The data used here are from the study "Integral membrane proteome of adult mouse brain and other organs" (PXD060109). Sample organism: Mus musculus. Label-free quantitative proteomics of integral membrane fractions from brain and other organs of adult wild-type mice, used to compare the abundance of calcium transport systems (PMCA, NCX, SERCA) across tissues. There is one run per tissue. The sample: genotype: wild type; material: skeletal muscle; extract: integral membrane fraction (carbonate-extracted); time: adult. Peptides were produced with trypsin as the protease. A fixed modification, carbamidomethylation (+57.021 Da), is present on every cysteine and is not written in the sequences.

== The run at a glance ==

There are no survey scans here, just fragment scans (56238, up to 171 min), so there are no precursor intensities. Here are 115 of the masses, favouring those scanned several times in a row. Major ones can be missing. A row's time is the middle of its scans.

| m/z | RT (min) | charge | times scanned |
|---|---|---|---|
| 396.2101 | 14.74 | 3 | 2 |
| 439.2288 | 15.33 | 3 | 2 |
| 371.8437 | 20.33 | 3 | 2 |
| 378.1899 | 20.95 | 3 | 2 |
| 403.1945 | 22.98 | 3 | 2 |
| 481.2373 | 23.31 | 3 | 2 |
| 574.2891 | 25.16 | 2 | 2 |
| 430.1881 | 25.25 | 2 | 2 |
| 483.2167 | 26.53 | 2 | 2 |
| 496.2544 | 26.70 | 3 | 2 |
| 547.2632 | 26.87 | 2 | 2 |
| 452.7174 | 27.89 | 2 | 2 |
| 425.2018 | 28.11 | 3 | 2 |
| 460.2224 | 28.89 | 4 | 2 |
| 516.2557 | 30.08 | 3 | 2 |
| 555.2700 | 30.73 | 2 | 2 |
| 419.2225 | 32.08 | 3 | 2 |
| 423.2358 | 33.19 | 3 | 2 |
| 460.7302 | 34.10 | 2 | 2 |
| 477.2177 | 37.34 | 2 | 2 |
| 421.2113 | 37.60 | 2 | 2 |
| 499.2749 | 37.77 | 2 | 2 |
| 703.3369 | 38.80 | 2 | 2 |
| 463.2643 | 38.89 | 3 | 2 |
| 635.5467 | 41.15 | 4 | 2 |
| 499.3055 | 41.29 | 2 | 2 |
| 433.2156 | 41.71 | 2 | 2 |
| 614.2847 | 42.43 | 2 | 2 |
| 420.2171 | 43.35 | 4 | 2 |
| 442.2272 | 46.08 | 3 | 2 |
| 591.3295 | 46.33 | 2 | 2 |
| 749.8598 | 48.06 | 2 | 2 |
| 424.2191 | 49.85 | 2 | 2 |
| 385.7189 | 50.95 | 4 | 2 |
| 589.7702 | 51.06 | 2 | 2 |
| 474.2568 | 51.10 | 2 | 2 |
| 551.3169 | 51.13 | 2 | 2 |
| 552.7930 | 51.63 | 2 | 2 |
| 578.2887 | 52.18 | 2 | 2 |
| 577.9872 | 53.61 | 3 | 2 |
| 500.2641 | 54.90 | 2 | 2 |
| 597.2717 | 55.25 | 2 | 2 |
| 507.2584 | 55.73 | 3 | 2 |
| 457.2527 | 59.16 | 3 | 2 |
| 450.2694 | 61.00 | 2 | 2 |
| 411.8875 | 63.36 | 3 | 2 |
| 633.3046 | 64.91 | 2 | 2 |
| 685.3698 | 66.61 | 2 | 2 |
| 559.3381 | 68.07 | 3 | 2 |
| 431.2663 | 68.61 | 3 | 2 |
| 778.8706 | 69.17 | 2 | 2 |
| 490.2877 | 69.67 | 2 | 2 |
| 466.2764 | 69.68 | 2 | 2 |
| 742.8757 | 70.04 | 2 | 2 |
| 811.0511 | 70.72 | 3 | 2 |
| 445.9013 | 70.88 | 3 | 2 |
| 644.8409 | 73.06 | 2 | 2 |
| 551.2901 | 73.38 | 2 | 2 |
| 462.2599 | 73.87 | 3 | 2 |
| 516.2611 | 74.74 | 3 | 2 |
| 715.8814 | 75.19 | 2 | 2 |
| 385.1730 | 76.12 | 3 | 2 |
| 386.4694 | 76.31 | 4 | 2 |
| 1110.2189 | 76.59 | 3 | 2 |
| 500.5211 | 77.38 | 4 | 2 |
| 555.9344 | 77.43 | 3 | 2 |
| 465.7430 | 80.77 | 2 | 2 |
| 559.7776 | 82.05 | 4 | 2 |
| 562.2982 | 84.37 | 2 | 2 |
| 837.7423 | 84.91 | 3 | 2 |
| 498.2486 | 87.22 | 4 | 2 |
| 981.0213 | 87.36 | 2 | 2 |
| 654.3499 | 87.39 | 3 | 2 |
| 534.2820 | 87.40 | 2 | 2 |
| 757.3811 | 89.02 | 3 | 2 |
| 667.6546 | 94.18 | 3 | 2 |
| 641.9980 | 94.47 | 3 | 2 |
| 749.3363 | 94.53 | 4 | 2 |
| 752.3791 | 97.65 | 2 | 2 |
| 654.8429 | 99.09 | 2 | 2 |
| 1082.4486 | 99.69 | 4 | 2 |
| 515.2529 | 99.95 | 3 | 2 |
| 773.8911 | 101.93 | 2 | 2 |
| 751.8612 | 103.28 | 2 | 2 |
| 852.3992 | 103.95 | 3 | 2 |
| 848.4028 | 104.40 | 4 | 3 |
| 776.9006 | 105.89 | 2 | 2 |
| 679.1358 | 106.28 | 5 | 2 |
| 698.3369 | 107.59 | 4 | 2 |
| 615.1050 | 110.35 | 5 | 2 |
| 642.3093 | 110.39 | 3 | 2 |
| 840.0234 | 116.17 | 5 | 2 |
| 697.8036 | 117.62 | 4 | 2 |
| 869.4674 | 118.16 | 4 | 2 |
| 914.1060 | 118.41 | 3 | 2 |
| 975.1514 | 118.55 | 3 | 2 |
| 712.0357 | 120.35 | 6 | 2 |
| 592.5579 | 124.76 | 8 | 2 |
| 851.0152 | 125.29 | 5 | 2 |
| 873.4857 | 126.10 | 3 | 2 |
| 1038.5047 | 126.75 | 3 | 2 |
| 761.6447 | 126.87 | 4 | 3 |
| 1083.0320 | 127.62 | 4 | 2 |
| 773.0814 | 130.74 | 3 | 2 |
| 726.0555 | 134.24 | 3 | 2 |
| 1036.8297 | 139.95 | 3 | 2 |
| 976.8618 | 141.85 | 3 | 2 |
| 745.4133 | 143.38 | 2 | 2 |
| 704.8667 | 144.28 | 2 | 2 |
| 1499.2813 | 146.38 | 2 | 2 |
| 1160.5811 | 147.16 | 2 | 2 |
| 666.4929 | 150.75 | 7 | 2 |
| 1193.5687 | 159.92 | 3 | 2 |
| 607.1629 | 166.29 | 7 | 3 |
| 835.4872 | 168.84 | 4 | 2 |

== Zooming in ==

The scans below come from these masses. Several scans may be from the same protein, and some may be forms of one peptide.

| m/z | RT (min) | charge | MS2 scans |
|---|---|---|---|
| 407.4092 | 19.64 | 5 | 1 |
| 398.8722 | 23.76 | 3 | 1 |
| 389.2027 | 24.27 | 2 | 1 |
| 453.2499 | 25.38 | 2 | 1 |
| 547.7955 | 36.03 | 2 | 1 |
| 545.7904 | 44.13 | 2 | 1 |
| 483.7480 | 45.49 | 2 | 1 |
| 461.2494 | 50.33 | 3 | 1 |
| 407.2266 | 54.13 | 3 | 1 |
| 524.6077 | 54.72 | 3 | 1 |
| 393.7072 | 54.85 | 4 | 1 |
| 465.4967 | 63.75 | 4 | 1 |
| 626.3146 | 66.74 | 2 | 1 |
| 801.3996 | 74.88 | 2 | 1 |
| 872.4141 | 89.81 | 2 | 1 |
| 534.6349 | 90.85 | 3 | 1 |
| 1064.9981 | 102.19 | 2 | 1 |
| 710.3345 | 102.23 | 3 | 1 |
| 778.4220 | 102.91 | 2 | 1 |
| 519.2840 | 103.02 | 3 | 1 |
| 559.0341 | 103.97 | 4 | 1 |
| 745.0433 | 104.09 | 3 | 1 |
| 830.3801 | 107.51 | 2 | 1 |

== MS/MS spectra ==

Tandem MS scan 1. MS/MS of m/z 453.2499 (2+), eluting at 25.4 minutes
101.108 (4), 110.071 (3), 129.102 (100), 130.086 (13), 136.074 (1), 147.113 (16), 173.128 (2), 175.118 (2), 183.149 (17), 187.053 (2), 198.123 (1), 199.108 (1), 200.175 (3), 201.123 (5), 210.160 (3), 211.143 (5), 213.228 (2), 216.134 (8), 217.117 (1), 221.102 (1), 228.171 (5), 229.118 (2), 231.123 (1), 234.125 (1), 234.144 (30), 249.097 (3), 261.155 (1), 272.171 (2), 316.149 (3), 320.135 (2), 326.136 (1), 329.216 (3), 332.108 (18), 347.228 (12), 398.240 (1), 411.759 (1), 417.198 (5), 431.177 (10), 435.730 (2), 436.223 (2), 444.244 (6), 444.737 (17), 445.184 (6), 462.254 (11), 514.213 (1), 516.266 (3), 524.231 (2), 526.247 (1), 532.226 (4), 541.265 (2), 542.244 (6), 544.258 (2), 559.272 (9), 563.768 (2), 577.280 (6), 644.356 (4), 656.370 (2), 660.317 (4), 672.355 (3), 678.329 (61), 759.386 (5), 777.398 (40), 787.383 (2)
Peak assignments: 101.11 (a1); 129.10 (y1-H2O); 130.09 (y1-NH3); 147.11 (y1); 173.13 (VT-CO internal); 200.18 (a2); 201.12 (VT internal); 210.16 (b2-H2O); 211.14 (b2-NH3); 216.13 (y2-H2O); 217.12 (y2-NH3); 228.17 (b2); 229.12 (DI internal); 234.14 (y2); 316.15 (VTD internal); 329.22 (b3); 332.11 (TDD internal); 347.23 (y3); 431.18 (VTDD internal); 444.24 (b4); 444.74 (precursor-NH3++); 462.25 (y4); 541.27 (b5-H2O); 542.24 (b5-NH3); 559.27 (b5); 577.28 (y5); 644.36 (a6); 660.32 (y6-H2O); 672.36 (b6); 678.33 (y6); 759.39 (b7); 777.40 (y7)
Leading candidate: KVTDDISK
Match probability: 0.99
From: Nebulin (Neb, A0A571BF58)

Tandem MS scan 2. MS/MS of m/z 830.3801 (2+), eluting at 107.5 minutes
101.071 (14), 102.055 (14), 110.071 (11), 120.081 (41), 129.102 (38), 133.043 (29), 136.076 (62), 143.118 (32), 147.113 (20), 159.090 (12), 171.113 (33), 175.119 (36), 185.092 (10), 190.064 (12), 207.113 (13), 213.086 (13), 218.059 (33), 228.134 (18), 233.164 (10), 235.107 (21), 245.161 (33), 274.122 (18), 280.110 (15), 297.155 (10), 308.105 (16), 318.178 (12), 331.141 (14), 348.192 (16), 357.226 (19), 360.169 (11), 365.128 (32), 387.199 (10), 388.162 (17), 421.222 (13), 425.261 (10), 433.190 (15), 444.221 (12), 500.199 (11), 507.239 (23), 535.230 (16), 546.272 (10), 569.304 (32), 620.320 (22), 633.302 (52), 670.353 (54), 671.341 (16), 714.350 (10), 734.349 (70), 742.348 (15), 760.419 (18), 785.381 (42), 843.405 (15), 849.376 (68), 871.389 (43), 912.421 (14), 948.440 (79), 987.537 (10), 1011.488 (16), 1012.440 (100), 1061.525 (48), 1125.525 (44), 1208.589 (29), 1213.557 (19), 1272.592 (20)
Peak assignments: 120.08 (imm. F); 133.04 (imm. C(cam)); 136.08 (imm. Y); 143.12 (a2); 171.11 (b2); 175.12 (y1); 228.13 (b3); 331.14 (LGC internal); 357.23 (y3-CH4SO); 360.17 (a4); 365.13 (GCF internal); 388.16 (b4); 421.22 (y3); 507.24 (a5); 535.23 (b5); 569.30 (y5-CH4SO); 633.30 (y5); 670.35 (y6-CH4SO); 734.35 (y6); 785.38 (y7-CH4SO); 849.38 (y7); 948.44 (y8-CH4SO); 1012.44 (y8); 1061.53 (y9-CH4SO); 1125.53 (y9); 1208.59 (y10-CH4SO); 1272.59 (y10)
Leading candidate: GLGCFLYDTPDM(ox)VR
Match probability: 0.99
From: Nebulin (Neb, A0A571BF58)

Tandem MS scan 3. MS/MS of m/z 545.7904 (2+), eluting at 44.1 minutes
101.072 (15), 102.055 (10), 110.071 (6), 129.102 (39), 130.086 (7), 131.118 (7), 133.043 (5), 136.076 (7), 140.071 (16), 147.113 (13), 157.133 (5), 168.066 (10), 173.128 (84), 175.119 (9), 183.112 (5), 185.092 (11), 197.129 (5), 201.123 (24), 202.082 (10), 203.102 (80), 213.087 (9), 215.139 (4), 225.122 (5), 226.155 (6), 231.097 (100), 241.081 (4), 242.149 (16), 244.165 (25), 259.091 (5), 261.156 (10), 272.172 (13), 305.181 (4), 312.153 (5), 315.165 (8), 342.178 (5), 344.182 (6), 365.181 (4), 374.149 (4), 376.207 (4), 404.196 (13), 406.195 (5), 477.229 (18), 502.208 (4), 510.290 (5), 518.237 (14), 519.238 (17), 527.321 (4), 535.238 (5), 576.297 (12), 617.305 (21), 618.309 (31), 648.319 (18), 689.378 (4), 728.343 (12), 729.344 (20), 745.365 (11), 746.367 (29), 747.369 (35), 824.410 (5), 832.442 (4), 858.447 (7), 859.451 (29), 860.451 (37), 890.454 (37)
Peak assignments: 102.06 (imm. E); 129.10 (y1-H2O); 130.09 (y1-NH3); 147.11 (y1); 173.13 (a2); 183.11 (b2-H2O); 201.12 (b2); 261.16 (y2); 315.17 (SNL internal); 477.23 (y4); 576.30 (y5); 689.38 (y6); 890.45 (y8)
Leading candidate: TVSNLVSENK
Match probability: 0.99
From: Nebulin (Neb, A0A571BF58)
Likely interfering peptide: TEIQVNCPK, charge 2, m/z 544.77; its peaks: 231.10 (b2); 244.17 (y2); 344.18 (b3); 404.20 (y3); 518.24 (y4); 617.31 (y5); 745.37 (y6); 858.45 (y7)

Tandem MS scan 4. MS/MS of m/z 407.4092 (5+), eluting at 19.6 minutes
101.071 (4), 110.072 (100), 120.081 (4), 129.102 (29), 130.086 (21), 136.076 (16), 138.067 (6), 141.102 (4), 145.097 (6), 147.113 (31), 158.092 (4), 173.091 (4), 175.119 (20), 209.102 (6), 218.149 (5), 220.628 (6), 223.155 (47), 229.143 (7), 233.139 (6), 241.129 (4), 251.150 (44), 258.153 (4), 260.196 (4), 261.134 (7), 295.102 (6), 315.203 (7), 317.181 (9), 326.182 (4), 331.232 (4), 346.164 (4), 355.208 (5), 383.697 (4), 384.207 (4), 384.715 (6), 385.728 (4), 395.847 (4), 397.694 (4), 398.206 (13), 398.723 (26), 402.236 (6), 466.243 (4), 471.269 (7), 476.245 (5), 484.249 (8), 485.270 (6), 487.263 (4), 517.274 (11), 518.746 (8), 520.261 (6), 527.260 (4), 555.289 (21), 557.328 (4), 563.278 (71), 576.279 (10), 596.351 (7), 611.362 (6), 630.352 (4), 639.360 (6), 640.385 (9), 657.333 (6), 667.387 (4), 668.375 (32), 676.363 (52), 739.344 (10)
Peak assignments: 101.07 (imm. Q); 110.07 (imm. H); 129.10 (y1-H2O); 130.09 (y1-NH3); 147.11 (y1); 218.15 (y2); 258.15 (a2); 346.16 (b9+++); 355.21 (y3); 384.72 (y7++); 397.69 (b6++); 466.24 (y4-NH3); 518.75 (b9++); 520.26 (b4); 596.35 (y5); 667.39 (y6)
Leading candidate: ERPHHHAGNQTTALQHAK
Match probability: 0.99
From: Nebulin (Neb, A0A571BF58)

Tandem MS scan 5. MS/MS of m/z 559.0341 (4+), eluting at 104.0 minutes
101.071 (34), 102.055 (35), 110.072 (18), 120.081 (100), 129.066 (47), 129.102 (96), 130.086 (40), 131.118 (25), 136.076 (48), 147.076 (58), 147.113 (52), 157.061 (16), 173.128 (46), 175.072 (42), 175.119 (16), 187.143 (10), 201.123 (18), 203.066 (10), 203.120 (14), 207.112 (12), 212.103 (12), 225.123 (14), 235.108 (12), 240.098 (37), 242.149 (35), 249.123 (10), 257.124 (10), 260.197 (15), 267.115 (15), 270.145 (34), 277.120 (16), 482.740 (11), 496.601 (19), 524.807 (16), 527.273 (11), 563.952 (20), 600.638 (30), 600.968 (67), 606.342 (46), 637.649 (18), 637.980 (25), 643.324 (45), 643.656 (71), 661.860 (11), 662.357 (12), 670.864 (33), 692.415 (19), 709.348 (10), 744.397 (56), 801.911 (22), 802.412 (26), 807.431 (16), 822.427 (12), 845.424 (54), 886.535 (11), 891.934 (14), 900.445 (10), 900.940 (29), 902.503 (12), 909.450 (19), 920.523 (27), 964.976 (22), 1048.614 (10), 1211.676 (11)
Peak assignments: 101.07 (imm. Q); 102.06 (imm. E); 120.08 (imm. F); 129.10 (y1-H2O); 130.09 (y1-NH3); 136.08 (imm. Y); 147.08 (a2); 147.11 (y1); 157.06 (b2-H2O); 173.13 (SL-CO internal); 175.07 (b2); 201.12 (SL internal); 203.07 (SD internal); 242.15 (LQ internal); 249.12 (FE-CO internal); 257.12 (QQ internal); 260.20 (y2); 270.15 (b3-H2O); 277.12 (FE internal); 496.60 (y11+++); 524.81 (y8++); 563.95 (y13+++); 606.34 (y9++); 661.86 (y10-H2O++); 662.36 (y10-NH3++); 670.86 (y10++); 744.40 (y11++); 801.91 (y12++); 802.41 (y12++ 13C); 807.43 (y6); 845.42 (y13++); 900.45 (y14-H2O++); 900.94 (y14-NH3++); 902.50 (y7-H2O); 909.45 (y14++); 920.52 (y7); 964.98 (y15-NH3++); 1048.61 (y8); 1211.68 (y9)
Leading candidate: SSLQQSDFEYKLDREFLK
Match probability: 0.99
From: Nebulin (Neb, A0A571BF58)

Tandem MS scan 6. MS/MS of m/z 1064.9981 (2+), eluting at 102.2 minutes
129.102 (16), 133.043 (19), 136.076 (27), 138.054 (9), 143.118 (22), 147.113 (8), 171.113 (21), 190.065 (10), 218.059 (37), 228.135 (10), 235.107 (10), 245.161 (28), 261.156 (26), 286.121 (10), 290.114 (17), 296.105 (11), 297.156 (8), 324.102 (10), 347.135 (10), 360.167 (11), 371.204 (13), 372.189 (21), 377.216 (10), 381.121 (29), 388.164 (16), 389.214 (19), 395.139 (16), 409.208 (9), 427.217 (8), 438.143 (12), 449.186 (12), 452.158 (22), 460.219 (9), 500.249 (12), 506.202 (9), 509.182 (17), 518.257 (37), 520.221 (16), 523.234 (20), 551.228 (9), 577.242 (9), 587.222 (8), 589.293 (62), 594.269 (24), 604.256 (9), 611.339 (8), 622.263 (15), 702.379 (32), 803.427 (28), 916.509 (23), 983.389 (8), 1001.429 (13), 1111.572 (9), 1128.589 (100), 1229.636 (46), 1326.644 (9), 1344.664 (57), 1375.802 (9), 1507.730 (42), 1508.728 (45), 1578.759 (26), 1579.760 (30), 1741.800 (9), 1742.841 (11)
Peak assignments: 129.10 (y1-H2O); 133.04 (imm. C(cam)); 136.08 (imm. Y); 143.12 (a2); 147.11 (y1); 171.11 (b2); 190.07 (GC-CO internal); 218.06 (GC internal); 228.14 (b3); 235.11 (YA internal); 261.16 (y2); 296.11 (CY-CO internal); 324.10 (CY internal); 360.17 (a4); 371.20 (y3-H2O); 372.19 (y3-NH3); 381.12 (GCY internal); 388.16 (b4); 389.21 (y3); 395.14 (CYA internal); 427.22 (TPDL internal); 452.16 (GCYA internal); 500.25 (y4-H2O); 518.26 (y4); 523.23 (a5); 551.23 (b5); 589.29 (y5); 594.27 (a6); 604.26 (b6-H2O); 611.34 (PDLTLA internal); 622.26 (b6); 702.38 (y6); 803.43 (y7); 916.51 (y8); 983.39 (b9-H2O); 1111.57 (y10-NH3); 1128.59 (y10); 1229.64 (y11); 1326.64 (y12-H2O); 1344.66 (y12); 1507.73 (y13); 1508.73 (y13 13C); 1578.76 (y14); 1579.76 (y14 13C)
Leading candidate: GIGCYAYDTPDLTLAEQNK
Match probability: 0.99
From: Nebulin (Neb, A0A571BF58)

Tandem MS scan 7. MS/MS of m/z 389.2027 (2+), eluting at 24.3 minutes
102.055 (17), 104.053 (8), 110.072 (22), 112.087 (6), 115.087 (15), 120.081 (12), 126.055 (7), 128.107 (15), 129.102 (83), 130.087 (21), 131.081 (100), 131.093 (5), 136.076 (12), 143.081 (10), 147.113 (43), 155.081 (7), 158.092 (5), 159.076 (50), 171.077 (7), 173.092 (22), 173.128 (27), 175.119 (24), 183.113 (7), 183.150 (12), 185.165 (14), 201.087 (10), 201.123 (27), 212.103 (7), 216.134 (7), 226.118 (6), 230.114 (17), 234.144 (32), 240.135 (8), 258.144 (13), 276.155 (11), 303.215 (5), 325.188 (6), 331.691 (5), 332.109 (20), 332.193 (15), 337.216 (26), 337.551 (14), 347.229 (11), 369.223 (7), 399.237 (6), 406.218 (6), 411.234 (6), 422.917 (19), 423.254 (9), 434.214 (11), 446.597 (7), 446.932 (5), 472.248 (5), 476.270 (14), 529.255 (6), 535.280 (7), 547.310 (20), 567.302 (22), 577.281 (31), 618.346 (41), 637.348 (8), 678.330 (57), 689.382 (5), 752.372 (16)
Relative to scan 1, the neutral mass is about 128.09 Da lighter. Recurring here: scan 1's y1, y2, y3, y5 and y6. Shifted by that mass: that scan's b3 to 201.12 (b2 here).
Peak assignments: 129.10 (y1-H2O); 130.09 (y1-NH3); 147.11 (y1); 173.13 (a2); 183.11 (b2-H2O); 201.12 (b2); 216.13 (y2-H2O); 234.14 (y2); 332.11 (TDD internal); 347.23 (y3); 577.28 (y5); 678.33 (y6)
Leading candidate: VTDDISK
Match probability: 0.98
From: Nebulin (Neb, A0A571BF58)

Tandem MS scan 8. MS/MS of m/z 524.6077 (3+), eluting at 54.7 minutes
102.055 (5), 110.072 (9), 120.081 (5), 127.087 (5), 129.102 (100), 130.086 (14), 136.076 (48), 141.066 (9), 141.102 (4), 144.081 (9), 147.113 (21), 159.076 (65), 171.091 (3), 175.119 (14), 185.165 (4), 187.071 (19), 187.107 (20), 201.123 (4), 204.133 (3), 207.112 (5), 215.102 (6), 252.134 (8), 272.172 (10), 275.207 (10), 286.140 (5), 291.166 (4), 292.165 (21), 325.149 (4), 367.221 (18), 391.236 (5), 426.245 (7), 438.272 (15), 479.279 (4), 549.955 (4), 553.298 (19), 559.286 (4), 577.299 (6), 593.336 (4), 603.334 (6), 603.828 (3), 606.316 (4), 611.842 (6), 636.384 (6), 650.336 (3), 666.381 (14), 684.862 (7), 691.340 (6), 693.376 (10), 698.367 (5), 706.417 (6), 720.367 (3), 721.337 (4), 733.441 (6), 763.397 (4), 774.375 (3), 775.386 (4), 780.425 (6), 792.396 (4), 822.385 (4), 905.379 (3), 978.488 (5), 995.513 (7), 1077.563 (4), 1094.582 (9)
Peak assignments: 129.10 (y1-H2O); 130.09 (y1-NH3); 136.08 (imm. Y); 147.11 (y1); 159.08 (a2); 187.07 (b2); 275.21 (y2); 292.17 (YK internal); 391.24 (YKV internal); 438.27 (y3); 553.30 (y4); 559.29 (b5-H2O); 577.30 (b5); 603.33 (y10-NH3++); 611.84 (y10++); 666.38 (y5); 684.86 (y11-NH3++); 691.34 (b6); 693.38 (y11++); 763.40 (y6-NH3); 774.38 (b7-H2O); 780.43 (y6); 978.49 (y8-NH3); 995.51 (y8); 1077.56 (y9-NH3); 1094.58 (y9)
Leading candidate: DAYKVNTNLDYKK
Match probability: 0.99
From: Nebulin (Neb, A0A571BF58)

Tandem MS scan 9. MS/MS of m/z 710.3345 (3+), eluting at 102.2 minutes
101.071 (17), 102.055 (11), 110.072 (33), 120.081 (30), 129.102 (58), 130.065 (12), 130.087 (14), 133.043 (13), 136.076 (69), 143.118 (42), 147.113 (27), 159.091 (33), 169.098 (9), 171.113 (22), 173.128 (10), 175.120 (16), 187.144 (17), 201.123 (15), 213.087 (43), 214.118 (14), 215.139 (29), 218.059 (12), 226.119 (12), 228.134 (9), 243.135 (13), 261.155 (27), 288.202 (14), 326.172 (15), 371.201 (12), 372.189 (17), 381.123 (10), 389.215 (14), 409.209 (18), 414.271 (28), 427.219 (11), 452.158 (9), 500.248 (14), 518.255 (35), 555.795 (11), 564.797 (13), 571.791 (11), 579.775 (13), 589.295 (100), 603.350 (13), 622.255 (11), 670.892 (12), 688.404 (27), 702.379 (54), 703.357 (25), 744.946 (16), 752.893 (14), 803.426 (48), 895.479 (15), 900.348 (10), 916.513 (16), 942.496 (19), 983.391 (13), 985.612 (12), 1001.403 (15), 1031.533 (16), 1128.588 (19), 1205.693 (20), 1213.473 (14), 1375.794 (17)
The same neutral mass as scan 6, at another charge and at about the same time. Recurring here: that scan's y2, y3, y4, y5, y6, y7, y8 and y10.
Peak assignments: 101.07 (imm. Q); 102.06 (imm. E); 129.10 (y1-H2O); 130.09 (y1-NH3); 133.04 (imm. C(cam)); 136.08 (imm. Y); 143.12 (a2); 147.11 (y1); 171.11 (b2); 187.14 (LT-CO internal); 213.09 (PD internal); 215.14 (LT internal); 218.06 (GC internal); 228.13 (b3); 261.16 (y2); 326.17 (PDL internal); 371.20 (y3-H2O); 372.19 (y3-NH3); 381.12 (GCY internal); 389.22 (y3); 427.22 (TPDL internal); 452.16 (GCYA internal); 500.25 (y4-H2O); 518.26 (y4); 555.80 (y10-H2O++); 564.80 (y10++); 589.30 (y5); 702.38 (y6); 803.43 (y7); 900.35 (b8); 916.51 (y8); 983.39 (b9-H2O); 1001.40 (b9); 1031.53 (y9); 1128.59 (y10); 1213.47 (b11)
Leading candidate: GIGCYAYDTPDLTLAEQNK
Match probability: 0.99
From: Nebulin (Neb, A0A571BF58)

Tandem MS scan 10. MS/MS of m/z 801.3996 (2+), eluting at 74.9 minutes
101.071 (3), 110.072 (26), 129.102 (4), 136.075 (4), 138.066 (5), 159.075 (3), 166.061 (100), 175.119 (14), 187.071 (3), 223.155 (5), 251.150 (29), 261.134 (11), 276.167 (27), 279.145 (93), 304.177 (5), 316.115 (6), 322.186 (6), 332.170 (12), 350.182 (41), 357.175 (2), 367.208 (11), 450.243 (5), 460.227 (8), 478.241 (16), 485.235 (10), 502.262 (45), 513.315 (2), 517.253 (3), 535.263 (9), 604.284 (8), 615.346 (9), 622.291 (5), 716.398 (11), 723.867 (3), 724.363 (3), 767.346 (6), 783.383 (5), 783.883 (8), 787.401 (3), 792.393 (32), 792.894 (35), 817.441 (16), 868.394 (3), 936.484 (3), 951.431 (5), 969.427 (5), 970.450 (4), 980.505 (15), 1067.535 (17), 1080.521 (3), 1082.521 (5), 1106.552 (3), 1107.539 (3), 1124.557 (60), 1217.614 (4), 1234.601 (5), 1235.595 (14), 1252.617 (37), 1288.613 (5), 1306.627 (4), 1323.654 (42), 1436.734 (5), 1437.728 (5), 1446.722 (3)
Peak assignments: 101.07 (imm. Q); 110.07 (imm. H); 136.08 (imm. Y); 138.07 (a1); 166.06 (b1); 175.12 (y1); 251.15 (a2); 261.13 (b2-H2O); 276.17 (y2); 279.15 (b2); 322.19 (a3); 332.17 (b3-H2O); 350.18 (b3); 450.24 (a4); 460.23 (b4-H2O); 478.24 (b4); 485.24 (y4-NH3); 502.26 (y4); 517.25 (b5-H2O); 535.26 (b5); 604.28 (b6-H2O); 615.35 (y5); 622.29 (b6); 716.40 (y6); 767.35 (b7-H2O); 792.39 (precursor-H2O++); 792.89 (precursor-H2O++ 13C); 817.44 (y7); 868.39 (b8-H2O); 980.51 (y8); 1067.54 (y9); 1082.52 (b10-H2O); 1106.55 (y10-H2O); 1107.54 (y10-NH3); 1124.56 (y10); 1234.60 (y11-H2O); 1235.60 (y11-NH3); 1252.62 (y11); 1306.63 (y12-NH3); 1323.65 (y12); 1436.73 (y13); 1437.73 (y13 13C)
Leading candidate: (fo)-HLAQGSYTTLPETR
Match probability: 0.90
From: Nebulin (Neb, A0A571BF58)

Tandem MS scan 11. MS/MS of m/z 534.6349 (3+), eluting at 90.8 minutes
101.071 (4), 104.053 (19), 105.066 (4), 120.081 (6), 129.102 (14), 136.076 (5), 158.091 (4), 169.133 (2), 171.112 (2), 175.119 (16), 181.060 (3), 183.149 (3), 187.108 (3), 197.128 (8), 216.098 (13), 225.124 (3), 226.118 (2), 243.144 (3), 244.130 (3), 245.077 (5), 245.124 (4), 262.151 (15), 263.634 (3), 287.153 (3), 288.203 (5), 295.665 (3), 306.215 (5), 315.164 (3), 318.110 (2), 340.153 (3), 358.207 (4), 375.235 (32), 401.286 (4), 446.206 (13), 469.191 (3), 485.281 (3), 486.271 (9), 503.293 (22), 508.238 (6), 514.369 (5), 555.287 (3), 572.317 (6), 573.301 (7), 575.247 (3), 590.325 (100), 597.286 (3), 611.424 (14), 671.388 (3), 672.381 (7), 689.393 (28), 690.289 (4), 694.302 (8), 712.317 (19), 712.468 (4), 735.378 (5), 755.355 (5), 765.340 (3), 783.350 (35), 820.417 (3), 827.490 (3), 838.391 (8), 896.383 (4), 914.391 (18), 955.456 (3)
Peak assignments: 136.08 (imm. Y); 158.09 (y1-NH3); 175.12 (y1); 226.12 (b2-H2O); 244.13 (b2); 288.20 (y2); 306.22 (y5++); 401.29 (y3); 508.24 (b4); 514.37 (y4); 611.42 (y5); 712.47 (y6); 827.49 (y7)
Leading candidate: DKYTPVADTPILIR
Match probability: 0.90
From: Nebulin (Neb, A0A571BF58)

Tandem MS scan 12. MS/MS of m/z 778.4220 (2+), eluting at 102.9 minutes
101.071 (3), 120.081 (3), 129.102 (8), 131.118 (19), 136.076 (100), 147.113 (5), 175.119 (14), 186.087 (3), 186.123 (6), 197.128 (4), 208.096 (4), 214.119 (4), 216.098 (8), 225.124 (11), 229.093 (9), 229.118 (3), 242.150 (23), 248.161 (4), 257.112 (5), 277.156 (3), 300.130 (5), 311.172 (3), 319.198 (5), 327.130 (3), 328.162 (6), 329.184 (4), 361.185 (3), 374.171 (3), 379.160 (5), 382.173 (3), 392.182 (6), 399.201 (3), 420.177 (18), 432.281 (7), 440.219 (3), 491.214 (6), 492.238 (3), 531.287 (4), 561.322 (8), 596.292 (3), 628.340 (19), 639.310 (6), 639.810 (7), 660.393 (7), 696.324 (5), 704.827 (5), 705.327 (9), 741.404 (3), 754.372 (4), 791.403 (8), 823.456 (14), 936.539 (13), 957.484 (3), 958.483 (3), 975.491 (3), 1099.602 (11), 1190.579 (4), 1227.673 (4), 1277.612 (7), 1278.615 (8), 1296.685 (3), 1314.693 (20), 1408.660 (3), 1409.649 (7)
Peak assignments: 101.07 (imm. Q); 129.10 (y1-H2O); 136.08 (imm. Y); 147.11 (y1); 216.10 (QS internal); 225.12 (b2-NH3); 229.12 (VE internal); 242.15 (b2); 248.16 (y2); 277.16 (YL internal); 311.17 (b3-H2O); 319.20 (y3); 329.18 (b3); 374.17 (YVE-H2O internal); 379.16 (SQY internal); 392.18 (YVE internal); 432.28 (y4); 440.22 (YLY internal); 561.32 (y5); 660.39 (y6); 823.46 (y7); 936.54 (y8); 1099.60 (y9); 1296.69 (y11-H2O); 1314.69 (y11)
Leading candidate: LQSQYLYVELATK
Match probability: 0.99
From: Nebulin (Neb, A0A571BF58)

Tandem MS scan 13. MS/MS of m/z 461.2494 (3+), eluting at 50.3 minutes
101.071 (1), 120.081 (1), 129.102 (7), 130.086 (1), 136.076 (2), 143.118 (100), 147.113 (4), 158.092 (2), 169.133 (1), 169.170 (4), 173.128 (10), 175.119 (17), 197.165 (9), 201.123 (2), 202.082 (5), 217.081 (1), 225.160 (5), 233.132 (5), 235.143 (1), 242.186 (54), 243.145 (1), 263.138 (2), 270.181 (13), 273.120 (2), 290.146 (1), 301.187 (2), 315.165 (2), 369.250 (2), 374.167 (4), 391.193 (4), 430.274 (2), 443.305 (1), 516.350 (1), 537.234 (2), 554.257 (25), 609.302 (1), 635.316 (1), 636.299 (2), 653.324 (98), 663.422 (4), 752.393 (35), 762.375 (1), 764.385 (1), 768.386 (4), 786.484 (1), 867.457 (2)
Compared with scan 3, the neutral mass is about 291.16 Da heavier. Shared peaks include scan 3's b2 and y1. Moved by the same mass: scan 3's y4 to 768.39 (y6 here), y5 to 867.46 (y7 here).
Peak assignments: 129.10 (y1-H2O); 130.09 (y1-NH3); 136.08 (imm. Y); 147.11 (y1); 173.13 (a2); 201.12 (b2); 609.30 (b11-H2O++); 768.39 (y6); 867.46 (y7)
Leading candidate: TVSNLVSENKYK
Match probability: 0.90
From: Nebulin (Neb, A0A571BF58)

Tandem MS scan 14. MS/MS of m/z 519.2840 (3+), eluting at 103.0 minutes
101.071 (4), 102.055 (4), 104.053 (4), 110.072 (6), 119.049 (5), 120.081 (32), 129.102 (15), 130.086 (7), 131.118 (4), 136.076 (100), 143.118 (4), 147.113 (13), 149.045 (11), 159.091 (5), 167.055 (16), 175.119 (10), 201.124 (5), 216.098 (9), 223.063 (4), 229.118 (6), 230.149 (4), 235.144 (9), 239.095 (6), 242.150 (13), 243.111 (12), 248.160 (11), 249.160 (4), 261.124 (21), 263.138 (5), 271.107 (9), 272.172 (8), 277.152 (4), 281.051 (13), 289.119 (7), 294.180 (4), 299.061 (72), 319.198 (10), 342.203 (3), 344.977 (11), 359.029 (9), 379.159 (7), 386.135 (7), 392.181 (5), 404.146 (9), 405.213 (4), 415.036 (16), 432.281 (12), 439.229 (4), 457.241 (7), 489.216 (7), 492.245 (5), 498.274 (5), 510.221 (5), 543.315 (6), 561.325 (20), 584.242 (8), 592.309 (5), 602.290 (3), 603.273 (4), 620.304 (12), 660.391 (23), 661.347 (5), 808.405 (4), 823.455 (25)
The same neutral mass as scan 12, in a different charge state and at about the same time. The peaks in common include that scan's b2, y1, y2, y3, y4, y5, y6 and y7.
Peak assignments: 101.07 (imm. Q); 102.06 (imm. E); 129.10 (y1-H2O); 130.09 (y1-NH3); 136.08 (imm. Y); 147.11 (y1); 230.15 (y2-H2O); 242.15 (b2); 248.16 (y2); 319.20 (y3); 342.20 (VEL internal); 379.16 (SQY internal); 392.18 (YVE internal); 405.21 (QYL internal); 432.28 (y4); 439.23 (b4-H2O); 457.24 (b4); 492.25 (SQYL internal); 543.32 (y5-H2O); 561.33 (y5); 592.31 (a5); 602.29 (b5-H2O); 603.27 (b5-NH3); 620.30 (b5); 660.39 (y6); 823.46 (y7)
Leading candidate: LQSQYLYVELATK
Match probability: 0.99
From: Nebulin (Neb, A0A571BF58)

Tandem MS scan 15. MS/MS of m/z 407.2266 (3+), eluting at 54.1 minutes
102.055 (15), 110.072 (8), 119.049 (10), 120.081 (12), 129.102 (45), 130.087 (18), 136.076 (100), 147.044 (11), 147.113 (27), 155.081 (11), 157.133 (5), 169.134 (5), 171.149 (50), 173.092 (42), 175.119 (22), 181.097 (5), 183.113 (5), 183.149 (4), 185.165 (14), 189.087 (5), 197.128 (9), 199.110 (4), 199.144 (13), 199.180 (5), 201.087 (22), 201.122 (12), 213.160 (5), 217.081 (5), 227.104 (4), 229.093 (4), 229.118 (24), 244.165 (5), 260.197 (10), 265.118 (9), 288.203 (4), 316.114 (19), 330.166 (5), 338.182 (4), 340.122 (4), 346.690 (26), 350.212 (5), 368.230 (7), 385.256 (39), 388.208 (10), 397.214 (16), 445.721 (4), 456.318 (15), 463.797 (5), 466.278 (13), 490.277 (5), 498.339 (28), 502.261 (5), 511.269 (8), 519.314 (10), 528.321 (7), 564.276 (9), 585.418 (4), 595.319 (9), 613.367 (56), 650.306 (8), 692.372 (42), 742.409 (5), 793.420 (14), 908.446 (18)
Peak assignments: 102.06 (imm. E); 129.10 (y1-H2O); 130.09 (y1-NH3); 136.08 (imm. Y); 147.11 (y1); 171.15 (a2); 199.14 (b2); 330.17 (LDT internal); 346.69 (y5++); 388.21 (y6-H2O++); 397.21 (y6++); 445.72 (y7-H2O++); 466.28 (y3); 502.26 (y8-H2O++); 511.27 (y8++); 595.32 (y4); 692.37 (y5); 793.42 (y6); 908.45 (y7)
Leading candidate: VVLDTPEYRK
Match probability: 0.99
From: Nebulin (Neb, A0A571BF58)

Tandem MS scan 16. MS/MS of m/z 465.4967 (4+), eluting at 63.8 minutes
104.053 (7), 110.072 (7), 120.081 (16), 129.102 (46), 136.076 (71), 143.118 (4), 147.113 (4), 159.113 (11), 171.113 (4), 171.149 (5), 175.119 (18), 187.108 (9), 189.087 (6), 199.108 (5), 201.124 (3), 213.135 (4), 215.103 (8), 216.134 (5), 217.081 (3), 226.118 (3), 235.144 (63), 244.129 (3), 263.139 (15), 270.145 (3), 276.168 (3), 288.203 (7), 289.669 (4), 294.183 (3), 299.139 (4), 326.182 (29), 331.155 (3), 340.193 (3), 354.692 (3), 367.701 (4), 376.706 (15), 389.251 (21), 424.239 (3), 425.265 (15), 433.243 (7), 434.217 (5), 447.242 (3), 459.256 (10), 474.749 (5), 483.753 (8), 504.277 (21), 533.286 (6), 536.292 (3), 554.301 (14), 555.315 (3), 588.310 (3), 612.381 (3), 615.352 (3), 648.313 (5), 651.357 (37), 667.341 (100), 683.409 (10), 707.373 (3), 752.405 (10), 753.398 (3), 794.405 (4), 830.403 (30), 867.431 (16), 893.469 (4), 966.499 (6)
Peak assignments: 110.07 (imm. H); 120.08 (imm. F); 175.12 (y1); 199.11 (b2-NH3); 213.14 (y3++); 216.13 (b2); 288.20 (y2); 326.18 (y5++); 367.70 (y6-H2O++); 376.71 (y6++); 425.27 (y3); 434.22 (y7++); 447.24 (b8++); 459.26 (b4); 474.75 (y8-H2O++); 483.75 (y8++); 533.29 (y9++); 536.29 (y4-H2O); 554.30 (y4); 588.31 (b5-H2O); 651.36 (y5); 707.37 (b6); 752.41 (y6); 794.41 (b7); 867.43 (y7); 893.47 (b8); 966.50 (y8)
Leading candidate: SKDKFTSVVDTPEHLR
Match probability: 0.99
From: Nebulin (Neb, A0A571BF58)

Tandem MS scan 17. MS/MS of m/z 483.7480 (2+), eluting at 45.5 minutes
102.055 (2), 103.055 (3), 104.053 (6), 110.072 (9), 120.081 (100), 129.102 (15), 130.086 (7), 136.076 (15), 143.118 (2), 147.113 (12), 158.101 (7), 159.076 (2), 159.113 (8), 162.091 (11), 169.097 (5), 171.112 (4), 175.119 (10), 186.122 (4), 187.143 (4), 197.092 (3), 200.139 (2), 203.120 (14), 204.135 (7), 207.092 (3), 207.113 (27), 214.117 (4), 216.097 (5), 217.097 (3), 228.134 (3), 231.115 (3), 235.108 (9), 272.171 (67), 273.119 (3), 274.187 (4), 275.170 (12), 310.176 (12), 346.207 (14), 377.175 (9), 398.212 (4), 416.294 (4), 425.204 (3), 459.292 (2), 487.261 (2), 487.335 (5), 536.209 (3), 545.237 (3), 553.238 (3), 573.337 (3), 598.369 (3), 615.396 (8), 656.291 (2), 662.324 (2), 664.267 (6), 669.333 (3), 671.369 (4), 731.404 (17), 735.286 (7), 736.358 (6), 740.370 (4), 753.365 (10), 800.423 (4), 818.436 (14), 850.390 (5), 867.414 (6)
Peak assignments: 129.10 (y1-H2O); 130.09 (y1-NH3); 136.08 (imm. Y); 147.11 (y1); 186.12 (a2); 197.09 (b2-NH3); 214.12 (b2); 310.18 (y2); 425.20 (y3); 736.36 (y6-NH3); 753.37 (y6); 850.39 (y7-NH3); 867.41 (y7)
Leading candidate: VNTNLDYK
Match probability: 0.99
From: Nebulin (Neb, A0A571BF58)

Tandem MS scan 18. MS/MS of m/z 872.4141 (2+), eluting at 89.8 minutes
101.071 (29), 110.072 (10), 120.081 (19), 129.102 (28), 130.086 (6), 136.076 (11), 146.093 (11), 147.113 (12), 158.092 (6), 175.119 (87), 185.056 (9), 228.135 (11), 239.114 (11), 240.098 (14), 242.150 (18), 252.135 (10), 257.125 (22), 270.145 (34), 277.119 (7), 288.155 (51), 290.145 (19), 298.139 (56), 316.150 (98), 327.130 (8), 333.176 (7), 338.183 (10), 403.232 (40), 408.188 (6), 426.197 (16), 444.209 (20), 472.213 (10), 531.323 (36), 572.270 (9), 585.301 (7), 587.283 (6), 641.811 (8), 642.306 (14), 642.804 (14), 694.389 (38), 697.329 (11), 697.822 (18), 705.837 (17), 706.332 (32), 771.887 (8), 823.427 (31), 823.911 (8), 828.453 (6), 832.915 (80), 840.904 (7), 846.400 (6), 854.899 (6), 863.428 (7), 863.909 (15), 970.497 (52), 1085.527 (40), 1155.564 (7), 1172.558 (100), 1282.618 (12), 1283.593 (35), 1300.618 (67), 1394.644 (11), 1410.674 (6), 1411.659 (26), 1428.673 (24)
Peak assignments: 101.07 (imm. Q); 120.08 (imm. F); 136.08 (imm. Y); 158.09 (y1-NH3); 175.12 (y1); 185.06 (b2-H2O); 242.15 (LQ internal); 257.13 (QQ internal); 277.12 (FE internal); 288.16 (a3); 290.15 (y2); 298.14 (b3-H2O); 316.15 (b3); 403.23 (y3); 426.20 (b4-H2O); 444.21 (b4); 531.32 (y4); 572.27 (b5); 641.81 (y10-H2O++); 642.31 (y10-NH3++); 642.80 (y10-NH3++ 13C); 694.39 (y5); 705.84 (y11-H2O++); 706.33 (y11-NH3++); 823.43 (y6); 970.50 (y7); 1085.53 (y8); 1172.56 (y9); 1282.62 (y10-H2O); 1283.59 (y10-NH3); 1300.62 (y10); 1410.67 (y11-H2O); 1411.66 (y11-NH3); 1428.67 (y11)
Leading candidate: (fo)-SSLQQSDFEYKLDR
Match probability: 0.80
Other candidates: other (0.20)
From: Nebulin (Neb, A0A571BF58), if the peptide is right

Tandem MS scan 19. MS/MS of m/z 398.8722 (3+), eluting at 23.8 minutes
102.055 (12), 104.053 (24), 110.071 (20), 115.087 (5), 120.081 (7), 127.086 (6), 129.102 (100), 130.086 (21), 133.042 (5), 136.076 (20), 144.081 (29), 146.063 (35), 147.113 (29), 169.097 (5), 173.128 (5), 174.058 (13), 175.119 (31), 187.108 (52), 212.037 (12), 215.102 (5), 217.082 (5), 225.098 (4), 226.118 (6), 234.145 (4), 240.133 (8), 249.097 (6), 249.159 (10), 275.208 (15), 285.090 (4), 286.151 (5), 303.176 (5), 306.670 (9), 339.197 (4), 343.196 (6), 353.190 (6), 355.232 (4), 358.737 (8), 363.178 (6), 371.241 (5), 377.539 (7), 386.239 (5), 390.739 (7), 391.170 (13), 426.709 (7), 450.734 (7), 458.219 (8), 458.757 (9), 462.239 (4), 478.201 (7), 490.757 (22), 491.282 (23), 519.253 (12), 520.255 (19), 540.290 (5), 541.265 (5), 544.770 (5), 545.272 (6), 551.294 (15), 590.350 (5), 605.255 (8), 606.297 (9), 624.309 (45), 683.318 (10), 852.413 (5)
Peak assignments: 102.06 (imm. E); 104.05 (imm. M); 129.10 (y1-H2O); 130.09 (y1-NH3); 147.11 (y1); 187.11 (a2); 215.10 (b2); 275.21 (y2); 343.20 (b3); 377.54 (precursor-CH4SO+++); 386.24 (y3-H2O); 426.71 (y7++); 458.22 (b4); 458.76 (y8-CH4SO++); 490.76 (y8++); 491.28 (y4); 540.29 (y9++); 541.27 (b5-CH4SO); 590.35 (y5); 605.26 (b5); 852.41 (y7)
Leading candidate: DVKDM(ox)VSEKK
Match probability: 0.99
From: Nebulin (Neb, A0A571BF58)

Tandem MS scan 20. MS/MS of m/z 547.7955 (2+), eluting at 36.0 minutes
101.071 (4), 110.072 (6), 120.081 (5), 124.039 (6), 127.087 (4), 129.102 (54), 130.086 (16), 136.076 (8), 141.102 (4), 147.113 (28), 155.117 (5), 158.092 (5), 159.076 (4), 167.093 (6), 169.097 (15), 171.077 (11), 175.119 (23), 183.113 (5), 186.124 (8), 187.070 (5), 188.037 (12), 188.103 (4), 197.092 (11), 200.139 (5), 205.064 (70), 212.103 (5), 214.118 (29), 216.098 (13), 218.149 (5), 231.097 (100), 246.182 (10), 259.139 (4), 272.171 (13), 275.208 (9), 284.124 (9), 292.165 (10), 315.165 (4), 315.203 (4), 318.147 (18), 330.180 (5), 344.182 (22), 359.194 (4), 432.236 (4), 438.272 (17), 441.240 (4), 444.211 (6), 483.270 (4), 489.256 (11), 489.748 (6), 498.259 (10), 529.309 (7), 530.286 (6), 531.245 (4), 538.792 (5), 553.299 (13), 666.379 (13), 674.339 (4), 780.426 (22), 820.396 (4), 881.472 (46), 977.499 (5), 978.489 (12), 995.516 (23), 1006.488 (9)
Relative to scan 17, the neutral mass is about 128.09 Da heavier. The peaks in common include that scan's b2 and y1. Shifted by that mass: that scan's y2 to 438.27 (y3 here), y3 to 553.30 (y4 here), y6 to 881.47 (y7 here), y7 to 995.52 (y8 here).
Peak assignments: 129.10 (y1-H2O); 130.09 (y1-NH3); 136.08 (imm. Y); 147.11 (y1); 186.12 (a2); 197.09 (b2-NH3); 214.12 (b2); 275.21 (y2); 315.17 (b3); 432.24 (y7-H2O++); 438.27 (y3); 441.24 (y7++); 444.21 (TNLD internal); 489.26 (y8-H2O++); 489.75 (y8-NH3++); 498.26 (y8++); 538.79 (precursor-H2O++); 553.30 (y4); 666.38 (y5); 780.43 (y6); 881.47 (y7); 977.50 (y8-H2O); 978.49 (y8-NH3); 995.52 (y8)
Leading candidate: VNTNLDYKK
Match probability: 0.99
From: Nebulin (Neb, A0A571BF58)

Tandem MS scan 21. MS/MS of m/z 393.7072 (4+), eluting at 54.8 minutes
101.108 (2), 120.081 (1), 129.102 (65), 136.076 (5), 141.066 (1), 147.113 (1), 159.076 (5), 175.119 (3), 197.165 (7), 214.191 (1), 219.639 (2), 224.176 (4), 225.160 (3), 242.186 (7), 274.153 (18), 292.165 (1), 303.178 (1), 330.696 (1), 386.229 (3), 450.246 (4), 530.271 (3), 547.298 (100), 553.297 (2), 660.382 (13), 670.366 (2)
Peak assignments: 101.11 (imm. K); 129.10 (y1-H2O); 136.08 (imm. Y); 147.11 (y1); 159.08 (a2); 219.64 (y3++); 553.30 (y4)
Leading candidate: DAYKVNTNLDYKK
Match probability: 0.90
From: Nebulin (Neb, A0A571BF58)

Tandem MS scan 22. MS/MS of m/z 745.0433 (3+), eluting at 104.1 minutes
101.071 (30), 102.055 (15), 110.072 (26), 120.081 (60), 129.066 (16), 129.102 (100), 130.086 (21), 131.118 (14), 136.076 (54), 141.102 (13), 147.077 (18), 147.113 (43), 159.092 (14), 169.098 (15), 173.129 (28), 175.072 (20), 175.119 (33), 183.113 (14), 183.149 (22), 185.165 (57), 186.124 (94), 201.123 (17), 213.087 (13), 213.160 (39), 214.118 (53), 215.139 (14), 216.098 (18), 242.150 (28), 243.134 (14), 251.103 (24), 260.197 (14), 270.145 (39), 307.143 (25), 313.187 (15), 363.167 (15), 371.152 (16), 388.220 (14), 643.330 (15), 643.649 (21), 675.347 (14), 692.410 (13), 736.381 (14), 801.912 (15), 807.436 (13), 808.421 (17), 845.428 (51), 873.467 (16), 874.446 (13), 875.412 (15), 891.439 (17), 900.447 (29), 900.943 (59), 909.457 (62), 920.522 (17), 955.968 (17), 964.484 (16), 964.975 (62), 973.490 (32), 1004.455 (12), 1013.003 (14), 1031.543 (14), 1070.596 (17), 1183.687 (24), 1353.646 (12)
The same neutral mass as scan 5, at another charge and at about the same time. Recurring here: scan 5's b2, y1, y2, y6, y7, y12++, y13++ and y14++.
Peak assignments: 101.07 (imm. Q); 102.06 (imm. E); 120.08 (imm. F); 129.10 (y1-H2O); 130.09 (y1-NH3); 136.08 (imm. Y); 147.08 (a2); 147.11 (y1); 175.07 (b2); 260.20 (y2); 270.15 (b3-H2O); 692.41 (y5); 801.91 (y12++); 807.44 (y6); 845.43 (y13++); 900.45 (y14-H2O++); 900.94 (y14-NH3++); 909.46 (y14++); 920.52 (y7); 964.48 (y15-H2O++); 964.98 (y15-NH3++); 973.49 (y15++)
Leading candidate: SSLQQSDFEYKLDREFLK
Match probability: 0.99
From: Nebulin (Neb, A0A571BF58)

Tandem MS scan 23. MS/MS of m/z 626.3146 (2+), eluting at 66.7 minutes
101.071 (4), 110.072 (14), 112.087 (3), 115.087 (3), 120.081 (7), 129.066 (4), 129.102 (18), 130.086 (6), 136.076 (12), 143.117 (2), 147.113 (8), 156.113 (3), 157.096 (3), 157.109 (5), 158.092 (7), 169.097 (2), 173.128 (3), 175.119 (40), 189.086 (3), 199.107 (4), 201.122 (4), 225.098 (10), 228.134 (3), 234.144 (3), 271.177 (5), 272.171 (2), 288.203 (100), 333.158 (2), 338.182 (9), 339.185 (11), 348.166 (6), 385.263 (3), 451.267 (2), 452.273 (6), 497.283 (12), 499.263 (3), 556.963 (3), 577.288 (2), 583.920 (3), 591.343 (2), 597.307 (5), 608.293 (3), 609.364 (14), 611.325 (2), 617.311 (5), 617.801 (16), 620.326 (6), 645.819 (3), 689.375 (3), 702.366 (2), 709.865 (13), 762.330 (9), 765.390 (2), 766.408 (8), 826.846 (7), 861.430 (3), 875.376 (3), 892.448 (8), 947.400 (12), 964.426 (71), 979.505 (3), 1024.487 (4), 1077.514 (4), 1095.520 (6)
Peak assignments: 112.09 (imm. R-NH3); 136.08 (imm. Y); 157.11 (y1-H2O); 158.09 (y1-NH3); 175.12 (y1); 271.18 (y2-NH3); 288.20 (y2); 577.29 (b4); 617.31 (precursor-H2O++); 617.80 (precursor-NH3++); 861.43 (y7); 947.40 (b8-NH3); 964.43 (b8); 1024.49 (y8); 1077.51 (b9); 1095.52 (y9)
Leading candidate: RAYWNASDLR
Match probability: 0.99
From: Nebulin (Neb, A0A571BF58)

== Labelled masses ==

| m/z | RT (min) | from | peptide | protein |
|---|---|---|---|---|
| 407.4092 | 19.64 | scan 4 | ERPHHHAGNQTTALQHAK | Neb |
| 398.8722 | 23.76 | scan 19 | DVKDM(ox)VSEKK | Neb |
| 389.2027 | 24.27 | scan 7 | VTDDISK | Neb |
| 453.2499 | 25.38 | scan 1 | KVTDDISK | Neb |
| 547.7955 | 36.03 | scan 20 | VNTNLDYKK | Neb |
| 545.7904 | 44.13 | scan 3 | TVSNLVSENK | Neb |
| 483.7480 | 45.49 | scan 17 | VNTNLDYK | Neb |
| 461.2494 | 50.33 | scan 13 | TVSNLVSENKYK | Neb |
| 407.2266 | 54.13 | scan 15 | VVLDTPEYRK | Neb |
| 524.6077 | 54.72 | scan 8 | DAYKVNTNLDYKK | Neb |
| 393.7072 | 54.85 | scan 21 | DAYKVNTNLDYKK | Neb |
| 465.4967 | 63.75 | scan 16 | SKDKFTSVVDTPEHLR | Neb |
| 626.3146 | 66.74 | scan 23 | RAYWNASDLR | Neb |
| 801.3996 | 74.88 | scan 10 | (fo)-HLAQGSYTTLPETR | Neb |
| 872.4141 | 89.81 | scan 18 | (fo)-SSLQQSDFEYKLDR (uncertain) | Neb, if the peptide is right |
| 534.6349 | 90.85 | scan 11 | DKYTPVADTPILIR | Neb |
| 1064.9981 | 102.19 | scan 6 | GIGCYAYDTPDLTLAEQNK | Neb |
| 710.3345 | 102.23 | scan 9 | GIGCYAYDTPDLTLAEQNK | Neb |
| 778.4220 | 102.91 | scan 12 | LQSQYLYVELATK | Neb |
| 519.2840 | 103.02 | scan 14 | LQSQYLYVELATK | Neb |
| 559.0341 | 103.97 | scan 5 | SSLQQSDFEYKLDREFLK | Neb |
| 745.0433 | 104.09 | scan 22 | SSLQQSDFEYKLDREFLK | Neb |
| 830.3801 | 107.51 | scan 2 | GLGCFLYDTPDM(ox)VR | Neb |

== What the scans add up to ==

- Scans 1, 2, 3, 4, 5, 6, 7, 8, 9, 10, 11, 12, 13, 14, 15, 16, 17, 19, 20, 21, 22 and 23: 18 peptides of Nebulin (Neb, A0A571BF58). These scans cover residues 5824-5837, 5863-5872, 5914-5954, 5964-5977, 5980-5989, 6015-6022, 6069-6087, 6207-6222, 6296-6308, 6332-6349, 6401-6412 and 6418-6431 of its 7523 residues. Scan 18 may belong here too.